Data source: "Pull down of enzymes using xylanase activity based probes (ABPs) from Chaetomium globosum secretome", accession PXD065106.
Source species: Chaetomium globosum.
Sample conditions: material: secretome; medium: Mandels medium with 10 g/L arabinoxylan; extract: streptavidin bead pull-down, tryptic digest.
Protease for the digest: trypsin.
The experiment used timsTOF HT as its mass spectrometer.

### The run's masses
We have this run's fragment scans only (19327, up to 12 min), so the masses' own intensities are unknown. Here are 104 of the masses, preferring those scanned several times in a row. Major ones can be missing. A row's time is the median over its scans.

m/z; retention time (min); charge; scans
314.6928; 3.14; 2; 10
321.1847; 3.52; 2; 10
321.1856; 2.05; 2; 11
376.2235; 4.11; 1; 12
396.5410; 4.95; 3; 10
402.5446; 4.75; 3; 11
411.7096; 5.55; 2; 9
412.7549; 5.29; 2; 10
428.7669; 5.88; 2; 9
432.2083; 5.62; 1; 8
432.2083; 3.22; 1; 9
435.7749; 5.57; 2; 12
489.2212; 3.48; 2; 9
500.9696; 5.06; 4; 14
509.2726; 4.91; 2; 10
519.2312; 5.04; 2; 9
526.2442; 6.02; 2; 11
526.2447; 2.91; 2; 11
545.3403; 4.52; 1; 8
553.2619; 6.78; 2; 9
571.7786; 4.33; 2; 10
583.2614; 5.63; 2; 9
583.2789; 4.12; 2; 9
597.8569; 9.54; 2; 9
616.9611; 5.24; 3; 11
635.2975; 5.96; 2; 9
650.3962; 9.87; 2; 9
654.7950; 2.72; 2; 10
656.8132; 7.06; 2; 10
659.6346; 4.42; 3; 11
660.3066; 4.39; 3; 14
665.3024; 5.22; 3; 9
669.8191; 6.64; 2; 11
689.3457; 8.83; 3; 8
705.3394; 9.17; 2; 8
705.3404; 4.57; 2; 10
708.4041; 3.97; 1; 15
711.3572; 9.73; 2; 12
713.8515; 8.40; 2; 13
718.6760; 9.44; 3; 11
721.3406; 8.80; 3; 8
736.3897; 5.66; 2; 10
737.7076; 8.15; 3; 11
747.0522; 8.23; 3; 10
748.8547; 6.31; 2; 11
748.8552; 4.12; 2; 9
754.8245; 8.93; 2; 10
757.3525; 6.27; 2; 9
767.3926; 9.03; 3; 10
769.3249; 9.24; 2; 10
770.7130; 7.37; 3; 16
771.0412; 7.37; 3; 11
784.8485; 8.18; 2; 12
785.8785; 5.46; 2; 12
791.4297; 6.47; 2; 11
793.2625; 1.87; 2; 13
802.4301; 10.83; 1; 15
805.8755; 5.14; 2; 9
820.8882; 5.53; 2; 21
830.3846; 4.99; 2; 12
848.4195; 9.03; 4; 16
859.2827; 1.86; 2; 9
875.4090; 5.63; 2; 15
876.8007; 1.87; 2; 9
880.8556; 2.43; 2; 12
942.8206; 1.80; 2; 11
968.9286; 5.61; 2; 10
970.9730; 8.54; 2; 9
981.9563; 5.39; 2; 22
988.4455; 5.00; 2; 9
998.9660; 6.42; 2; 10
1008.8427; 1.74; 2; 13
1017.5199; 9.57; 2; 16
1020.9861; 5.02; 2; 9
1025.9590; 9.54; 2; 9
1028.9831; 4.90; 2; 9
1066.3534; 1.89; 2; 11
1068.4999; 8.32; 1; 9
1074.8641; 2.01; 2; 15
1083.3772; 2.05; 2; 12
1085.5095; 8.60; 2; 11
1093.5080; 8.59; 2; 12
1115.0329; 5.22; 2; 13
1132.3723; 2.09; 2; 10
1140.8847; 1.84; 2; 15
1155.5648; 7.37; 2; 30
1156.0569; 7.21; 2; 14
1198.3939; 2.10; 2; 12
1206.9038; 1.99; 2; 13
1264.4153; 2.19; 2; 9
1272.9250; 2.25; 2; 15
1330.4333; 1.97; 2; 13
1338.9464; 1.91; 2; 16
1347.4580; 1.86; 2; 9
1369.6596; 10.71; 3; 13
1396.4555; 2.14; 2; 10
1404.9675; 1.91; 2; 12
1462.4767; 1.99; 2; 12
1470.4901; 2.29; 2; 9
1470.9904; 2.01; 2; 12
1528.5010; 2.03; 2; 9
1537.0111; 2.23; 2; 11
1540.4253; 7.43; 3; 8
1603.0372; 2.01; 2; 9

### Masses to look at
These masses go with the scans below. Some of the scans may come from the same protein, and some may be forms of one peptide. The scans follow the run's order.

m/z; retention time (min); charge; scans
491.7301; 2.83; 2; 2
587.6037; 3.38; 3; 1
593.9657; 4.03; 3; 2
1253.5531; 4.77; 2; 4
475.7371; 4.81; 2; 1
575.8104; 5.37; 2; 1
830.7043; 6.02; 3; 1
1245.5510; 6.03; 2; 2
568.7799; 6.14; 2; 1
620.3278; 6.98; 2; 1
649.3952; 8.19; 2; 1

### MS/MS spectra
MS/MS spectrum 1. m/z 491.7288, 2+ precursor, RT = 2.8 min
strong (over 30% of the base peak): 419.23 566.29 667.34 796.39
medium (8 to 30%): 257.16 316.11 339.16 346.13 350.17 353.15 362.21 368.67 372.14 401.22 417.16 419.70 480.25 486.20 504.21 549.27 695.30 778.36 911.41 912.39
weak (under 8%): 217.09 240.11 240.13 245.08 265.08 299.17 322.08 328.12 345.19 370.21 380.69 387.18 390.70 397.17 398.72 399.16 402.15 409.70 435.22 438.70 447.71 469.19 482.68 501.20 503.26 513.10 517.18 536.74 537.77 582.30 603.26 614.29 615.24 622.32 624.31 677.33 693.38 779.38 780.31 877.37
Peaks accounted for: 362.21 -> y3 +SQK, 419.23 -> y4 +G, 566.29 -> y5 +F, 667.34 -> y6 +T, 796.39 -> y7 +E, 911.41 -> y8 +D, 316.11 -> b3 +ADE, 417.16 -> b4 +T, 401.22 -> y4-H2O, 549.27 -> y5-NH3, 245.08 -> internal DE, 328.12 -> internal DET-H2O, 346.13 -> internal DET
Sequence: ADETFGSQK 0.99
From: 6-phosphogluconolactonase (CHGG_09577, Q2GR27)

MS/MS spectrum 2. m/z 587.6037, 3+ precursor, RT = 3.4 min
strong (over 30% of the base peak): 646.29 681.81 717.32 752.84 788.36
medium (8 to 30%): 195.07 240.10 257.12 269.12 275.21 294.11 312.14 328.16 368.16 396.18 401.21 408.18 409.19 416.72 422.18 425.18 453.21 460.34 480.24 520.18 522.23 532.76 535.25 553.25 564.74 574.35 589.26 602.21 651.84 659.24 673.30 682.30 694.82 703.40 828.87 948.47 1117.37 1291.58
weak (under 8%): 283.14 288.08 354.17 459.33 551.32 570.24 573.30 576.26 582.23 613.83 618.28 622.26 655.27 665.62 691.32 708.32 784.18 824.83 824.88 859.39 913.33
Peaks accounted for: 275.21 -> y2 +KK, 459.33 -> y4 +AL, 574.35 -> y5 +D, 703.40 -> y6 +E, 416.72 -> y7++ +E, 589.26 -> y10++ +DDD, 1291.58 -> y12 +GG, 646.29 -> y12++, 681.81 -> y13++ +A, 717.32 -> y14++ +A, 752.84 -> y15++ +A, 788.36 -> y16++ +A, 257.12 -> b3 +NAA, 328.16 -> b4 +A, 708.32 -> y14-H2O++, 240.10 -> b3-NH3, 453.21 -> b6-NH3, 288.08 -> internal GDD
Sequence: NAAAAAGGDDDEEDALKK 0.99
From: Uncharacterized protein (CHGG_03531, Q2H8C3)

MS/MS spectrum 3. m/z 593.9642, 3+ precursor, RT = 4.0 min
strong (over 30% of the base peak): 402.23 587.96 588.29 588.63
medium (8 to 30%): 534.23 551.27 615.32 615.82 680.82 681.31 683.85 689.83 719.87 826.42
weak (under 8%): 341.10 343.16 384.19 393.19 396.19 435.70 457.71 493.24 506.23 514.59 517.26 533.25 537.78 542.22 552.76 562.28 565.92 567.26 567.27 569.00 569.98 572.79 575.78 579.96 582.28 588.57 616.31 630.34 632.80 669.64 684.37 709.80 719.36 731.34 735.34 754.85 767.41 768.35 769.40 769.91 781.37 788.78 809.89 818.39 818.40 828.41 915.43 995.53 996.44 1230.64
Peaks accounted for: 402.23 -> y4, 517.26 -> y5 +D, 630.34 -> y6 +L, 767.41 -> y7 +H, 995.53 -> y9 +EV, 615.32 -> y11++ +PH, 683.85 -> y12++ +H, 719.36 -> y13++ +A, 826.42 -> y15++ +DV, 343.16 -> b3 +QDV, 393.19 -> b7++, 457.71 -> b8++ +E, 575.78 -> b10++ +VH, 689.83 -> b12++ +LD, 396.19 -> b4-H2O, 533.25 -> b5-H2O, 534.23 -> b5-NH3, 768.35 -> b7-NH3, 384.19 -> b7-H2O++, 996.44 -> b9-NH3, 567.26 -> b10-NH3++, 680.82 -> b12-H2O++, 681.31 -> b12-NH3++, 587.96 -> p-H2O+++, 588.29 -> p-NH3+++, 588.63 -> p-NH3+++ isotope, 615.82 -> y11++ isotope
Sequence: QDVAHPHEVHLDPTGK 0.99
From: 6-phosphogluconolactonase (CHGG_09577, Q2GR27)

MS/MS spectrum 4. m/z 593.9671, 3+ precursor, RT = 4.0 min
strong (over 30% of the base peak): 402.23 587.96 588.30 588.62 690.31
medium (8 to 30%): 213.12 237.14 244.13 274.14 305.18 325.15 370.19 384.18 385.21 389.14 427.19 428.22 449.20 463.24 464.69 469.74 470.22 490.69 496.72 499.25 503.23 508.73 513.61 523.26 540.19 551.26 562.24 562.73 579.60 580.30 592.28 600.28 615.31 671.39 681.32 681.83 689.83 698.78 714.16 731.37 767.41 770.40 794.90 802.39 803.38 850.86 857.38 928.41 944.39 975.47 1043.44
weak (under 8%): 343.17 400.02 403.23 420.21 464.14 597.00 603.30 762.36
Peaks accounted for: 305.18 -> y3 +TGK, 402.23 -> y4 +P, 767.41 -> y7 +HLD, 615.31 -> y11++, 343.17 -> b3 +QDV, 551.26 -> b5 +AH, 689.83 -> b12++, 385.21 -> y4-NH3, 499.25 -> y5-H2O, 325.15 -> b3-H2O, 384.18 -> b7-H2O++, 449.20 -> b8-NH3++, 681.32 -> b12-NH3++, 523.26 -> a5, 587.96 -> p-H2O+++, 588.30 -> p-NH3+++
Sequence: QDVAHPHEVHLDPTGK 0.30
From: 6-phosphogluconolactonase (CHGG_09577, Q2GR27), if the peptide is right

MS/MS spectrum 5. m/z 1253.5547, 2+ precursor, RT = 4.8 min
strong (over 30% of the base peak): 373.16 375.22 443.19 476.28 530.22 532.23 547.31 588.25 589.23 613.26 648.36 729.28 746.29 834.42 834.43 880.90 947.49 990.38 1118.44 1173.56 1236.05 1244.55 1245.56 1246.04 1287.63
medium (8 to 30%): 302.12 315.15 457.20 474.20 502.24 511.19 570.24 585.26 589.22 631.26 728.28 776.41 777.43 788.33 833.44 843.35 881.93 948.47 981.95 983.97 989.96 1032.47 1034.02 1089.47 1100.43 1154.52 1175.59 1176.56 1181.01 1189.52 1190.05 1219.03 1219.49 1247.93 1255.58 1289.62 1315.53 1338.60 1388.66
Peaks accounted for: 375.22 -> y3 +DLK, 476.28 -> y4 +T, 547.31 -> y5 +A, 648.36 -> y6 +T, 776.41 -> y8 +GA, 833.44 -> y9 +G, 947.49 -> y10 +N, 1173.56 -> y12 +PE, 1287.63 -> y13 +N, 1388.66 -> y14 +T, 880.90 -> y18++, 1032.47 -> y21++ +STD, 1089.47 -> y22++ +N, 443.19 -> b4, 530.22 -> b5 +S, 631.26 -> b6 +T, 746.29 -> b7 +D, 843.35 -> b8 +P, 990.38 -> b9 +M[Oxidation], 1118.44 -> b11 +GA, 1219.49 -> b12 +T, 613.26 -> b6-H2O, 728.28 -> b7-H2O, 729.28 -> b7-NH3, 1100.43 -> b11-H2O, 1315.53 -> b13-H2O, 1244.55 -> p-H2O++, 302.12 -> internal PM[Oxidation]G, 474.20 -> internal PM[Oxidation]GAT, 588.25 -> internal PM[Oxidation]GATN
Sequence: [Acetyl]-SAQNSTDPM[Oxidation]GATNPENGGATATDLK 0.98
From: Histone H2A.Z-specific chaperone CHZ1 (CHZ1, Q2GNS7)

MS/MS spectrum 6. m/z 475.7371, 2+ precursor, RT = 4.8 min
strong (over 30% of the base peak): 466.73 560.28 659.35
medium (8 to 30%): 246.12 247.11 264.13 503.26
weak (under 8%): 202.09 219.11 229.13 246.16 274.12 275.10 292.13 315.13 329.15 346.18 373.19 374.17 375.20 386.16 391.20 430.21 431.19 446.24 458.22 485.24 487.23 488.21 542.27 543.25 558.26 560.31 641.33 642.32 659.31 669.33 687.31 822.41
Peaks accounted for: -
Sequence: no reliable match

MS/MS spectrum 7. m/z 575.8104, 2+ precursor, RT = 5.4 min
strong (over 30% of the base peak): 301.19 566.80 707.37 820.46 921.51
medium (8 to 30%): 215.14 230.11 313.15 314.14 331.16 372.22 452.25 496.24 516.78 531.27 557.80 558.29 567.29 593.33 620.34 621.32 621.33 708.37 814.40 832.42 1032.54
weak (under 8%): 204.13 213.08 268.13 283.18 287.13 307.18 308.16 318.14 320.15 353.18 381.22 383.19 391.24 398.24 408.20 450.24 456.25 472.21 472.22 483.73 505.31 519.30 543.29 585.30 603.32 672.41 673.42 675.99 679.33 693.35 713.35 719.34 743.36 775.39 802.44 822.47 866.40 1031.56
Peaks accounted for: 204.13 -> y2 +GK, 301.19 -> y3 +P, 372.22 -> y4 +A, 519.30 -> y5 +F, 620.34 -> y6 +T, 707.37 -> y7 +S, 820.46 -> y8 +L, 921.51 -> y9 +T, 230.11 -> b2 +TQ, 331.16 -> b3 +T, 531.27 -> b5 +LS, 283.18 -> y3-H2O, 603.32 -> y6-NH3, 802.44 -> y8-H2O, 452.25 -> y9-H2O++, 1031.56 -> y10-H2O, 1032.54 -> y10-NH3, 213.08 -> b2-NH3, 313.15 -> b3-H2O, 314.14 -> b3-NH3, 832.42 -> b8-H2O, 566.80 -> p-H2O++, 567.29 -> p-NH3++
Sequence: TQTLSTFAPGK 0.99
From: 6-phosphogluconolactonase (CHGG_09577, Q2GR27)

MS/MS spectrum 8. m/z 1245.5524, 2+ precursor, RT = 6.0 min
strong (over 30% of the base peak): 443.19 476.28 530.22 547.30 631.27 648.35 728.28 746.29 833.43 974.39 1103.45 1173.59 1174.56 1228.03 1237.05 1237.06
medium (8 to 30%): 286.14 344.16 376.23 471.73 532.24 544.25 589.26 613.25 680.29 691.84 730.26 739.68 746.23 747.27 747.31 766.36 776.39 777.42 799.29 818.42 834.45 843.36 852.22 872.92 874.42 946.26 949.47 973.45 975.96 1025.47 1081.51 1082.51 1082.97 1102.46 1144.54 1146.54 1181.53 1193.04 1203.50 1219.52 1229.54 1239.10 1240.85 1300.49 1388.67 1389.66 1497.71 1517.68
Compared with scan 5, the neutral mass is about 16.00 Da lighter. Shared peaks include that scan's b7, b8, y4, y5, y6, y9, y12 and y14. Shifted by that mass, divided by the ion's charge: that scan's b9 to 974.39, b12 to 1203.50, y18++ to 872.92.
Peaks accounted for: 476.28 -> y4, 547.30 -> y5 +A, 648.35 -> y6 +T, 833.43 -> y9 +GGA, 1173.59 -> y12 +PEN, 1388.67 -> y14 +TN, 872.92 -> y18++, 1081.51 -> y22++, 443.19 -> b4, 530.22 -> b5 +S, 631.27 -> b6 +T, 746.29 -> b7 +D, 843.36 -> b8 +P, 974.39 -> b9 +M, 1102.46 -> b11 +GA, 1203.50 -> b12 +T, 613.25 -> b6-H2O, 728.28 -> b7-H2O, 1300.49 -> b13-NH3, 1237.05 -> p-NH3++
Sequence: [Acetyl]-SAQNSTDPMGATNPENGGATATDLK 0.99
From: Histone H2A.Z-specific chaperone CHZ1 (CHZ1, Q2GNS7)

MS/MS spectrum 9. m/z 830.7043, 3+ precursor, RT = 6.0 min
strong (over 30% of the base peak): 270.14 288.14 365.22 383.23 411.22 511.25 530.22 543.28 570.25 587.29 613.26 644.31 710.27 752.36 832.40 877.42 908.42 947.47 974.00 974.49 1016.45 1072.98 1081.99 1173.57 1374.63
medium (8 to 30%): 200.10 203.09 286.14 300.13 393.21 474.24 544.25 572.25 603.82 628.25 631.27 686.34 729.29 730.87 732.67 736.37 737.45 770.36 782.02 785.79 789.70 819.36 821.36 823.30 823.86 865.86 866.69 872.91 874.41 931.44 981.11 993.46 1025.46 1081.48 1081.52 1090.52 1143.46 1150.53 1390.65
The same neutral mass as scan 8, in a different charge state and at about the same time. Recurring here: that scan's b5, b6, y12 and y18++.
Peaks accounted for: 947.47 -> y10, 474.24 -> y10++, 1173.57 -> y12 +PE, 587.29 -> y12++, 644.31 -> y13++ +N, 872.91 -> y18++, 1081.48 -> y22++, 530.22 -> b5, 631.27 -> b6 +T, 1072.98 -> y22-NH3++, 613.26 -> b6-H2O
Sequence: [Acetyl]-SAQNSTDPMGATNPENGGATATDLK 0.90
From: Histone H2A.Z-specific chaperone CHZ1 (CHZ1, Q2GNS7)

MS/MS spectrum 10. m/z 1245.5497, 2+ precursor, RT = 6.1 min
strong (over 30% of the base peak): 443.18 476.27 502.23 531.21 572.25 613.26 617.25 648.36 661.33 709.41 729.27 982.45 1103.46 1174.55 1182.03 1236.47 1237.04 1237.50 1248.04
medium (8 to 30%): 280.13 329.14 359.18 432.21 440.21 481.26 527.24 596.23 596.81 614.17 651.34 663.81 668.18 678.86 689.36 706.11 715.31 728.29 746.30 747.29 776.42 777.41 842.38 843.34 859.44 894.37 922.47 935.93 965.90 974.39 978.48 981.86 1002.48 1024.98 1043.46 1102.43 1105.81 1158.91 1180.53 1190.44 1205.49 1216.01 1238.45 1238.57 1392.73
Same precursor as scan 8 and at about the same time. Shared peaks include scan 8's b4, b7, b8, b9, y4 and y6.
Peaks accounted for: 476.27 -> y4, 648.36 -> y6 +TA, 776.42 -> y8 +GA, 329.14 -> b3 +[Acetyl]-SAQ, 443.18 -> b4 +N, 746.30 -> b7 +STD, 843.34 -> b8 +P, 974.39 -> b9 +M, 1102.43 -> b11 +GA, 613.26 -> b6-H2O, 728.29 -> b7-H2O, 729.27 -> b7-NH3, 1237.04 -> p-NH3++, 572.25 -> internal PMGATN
Sequence: [Acetyl]-SAQNSTDPMGATNPENGGATATDLK 0.90
From: Histone H2A.Z-specific chaperone CHZ1 (CHZ1, Q2GNS7)

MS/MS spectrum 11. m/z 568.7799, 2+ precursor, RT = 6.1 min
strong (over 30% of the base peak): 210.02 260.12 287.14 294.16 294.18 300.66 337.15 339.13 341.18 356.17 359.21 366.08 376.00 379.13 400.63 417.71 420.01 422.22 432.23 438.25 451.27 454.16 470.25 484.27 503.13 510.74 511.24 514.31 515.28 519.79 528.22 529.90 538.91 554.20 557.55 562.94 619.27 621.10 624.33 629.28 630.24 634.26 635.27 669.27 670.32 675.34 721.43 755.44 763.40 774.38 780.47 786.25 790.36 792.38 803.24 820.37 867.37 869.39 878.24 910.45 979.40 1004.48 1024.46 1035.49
Peaks accounted for: -
Sequence: unknown

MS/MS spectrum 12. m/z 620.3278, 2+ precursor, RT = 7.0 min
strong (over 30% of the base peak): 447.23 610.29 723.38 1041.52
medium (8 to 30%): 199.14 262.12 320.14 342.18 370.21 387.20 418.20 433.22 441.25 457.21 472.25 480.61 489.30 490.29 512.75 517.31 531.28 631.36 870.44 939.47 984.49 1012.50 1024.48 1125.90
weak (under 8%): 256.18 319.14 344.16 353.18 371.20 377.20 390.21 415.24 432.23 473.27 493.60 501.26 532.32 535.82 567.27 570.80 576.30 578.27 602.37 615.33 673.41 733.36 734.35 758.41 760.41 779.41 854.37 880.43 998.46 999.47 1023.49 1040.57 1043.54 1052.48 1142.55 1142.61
Peaks accounted for: 447.23 -> y4, 610.29 -> y5 +Y, 723.38 -> y6 +L, 870.44 -> y7 +F, 984.49 -> y8 +N, 1041.52 -> y9 +G, 570.80 -> y10++ +V, 199.14 -> b2 +VV, 370.21 -> b4 +GN, 1023.49 -> y9-H2O, 1024.48 -> y9-NH3, 512.75 -> y9-NH3++, 353.18 -> b4-NH3, 262.12 -> internal NF, 319.14 -> internal GNF, 432.23 -> internal GNFL
Sequence: VVGNFLYASNR 0.99
From: 6-phosphogluconolactonase (CHGG_09577, Q2GR27)

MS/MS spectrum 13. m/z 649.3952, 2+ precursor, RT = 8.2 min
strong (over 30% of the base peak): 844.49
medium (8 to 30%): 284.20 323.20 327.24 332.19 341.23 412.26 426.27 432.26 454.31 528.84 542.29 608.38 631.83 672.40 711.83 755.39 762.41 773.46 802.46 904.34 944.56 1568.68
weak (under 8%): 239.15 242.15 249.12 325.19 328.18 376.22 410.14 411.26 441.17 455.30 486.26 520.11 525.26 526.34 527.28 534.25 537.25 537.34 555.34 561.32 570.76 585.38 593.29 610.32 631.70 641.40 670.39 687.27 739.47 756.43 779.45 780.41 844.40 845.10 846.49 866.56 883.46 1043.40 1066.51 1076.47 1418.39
Peaks accounted for: 332.19 -> y3 +GQK, 672.40 -> y6 +LQV, 773.46 -> y7 +T, 844.49 -> y8 +A, 242.15 -> b3 +LGA, 454.31 -> b5 +LV, 739.47 -> b8 +ATL, 542.29 -> y5-NH3, 756.43 -> y7-NH3, 555.34 -> y11-H2O++, 608.38 -> b7-H2O, 284.20 -> internal ALV
Sequence: LGALVATLQVGQK 0.95
From: 6-phosphogluconolactonase (CHGG_09577, Q2GR27)

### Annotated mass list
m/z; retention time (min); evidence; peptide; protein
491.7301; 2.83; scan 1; ADETFGSQK; 6-phosphogluconolactonase (Q2GR27)
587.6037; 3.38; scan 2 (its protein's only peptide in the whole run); NAAAAAGGDDDEEDALKK; Uncharacterized protein (Q2H8C3) (rests on one peptide)
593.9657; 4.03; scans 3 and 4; QDVAHPHEVHLDPTGK; 6-phosphogluconolactonase (Q2GR27)
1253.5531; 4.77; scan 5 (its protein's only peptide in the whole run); [Acetyl]-SAQNSTDPM[Oxidation]GATNPENGGATATDLK; CHZ1 (rests on one peptide)
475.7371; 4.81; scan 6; unassigned; -
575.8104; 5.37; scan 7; TQTLSTFAPGK; 6-phosphogluconolactonase (Q2GR27)
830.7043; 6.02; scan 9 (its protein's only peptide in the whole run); [Acetyl]-SAQNSTDPMGATNPENGGATATDLK; CHZ1 (rests on one peptide)
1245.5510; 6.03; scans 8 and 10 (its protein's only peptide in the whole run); [Acetyl]-SAQNSTDPMGATNPENGGATATDLK; CHZ1 (rests on one peptide)
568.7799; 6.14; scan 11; unassigned; -
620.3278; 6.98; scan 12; VVGNFLYASNR; 6-phosphogluconolactonase (Q2GR27)
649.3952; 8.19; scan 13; LGALVATLQVGQK; 6-phosphogluconolactonase (Q2GR27)

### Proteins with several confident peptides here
- Scans 1, 3, 7, 12 and 13: 5 peptides of 6-phosphogluconolactonase (CHGG_09577, Q2GR27). These scans cover residues 126-141, 224-234, 247-266 and 328-340 of its 364 residues. Scan 4 may belong here too.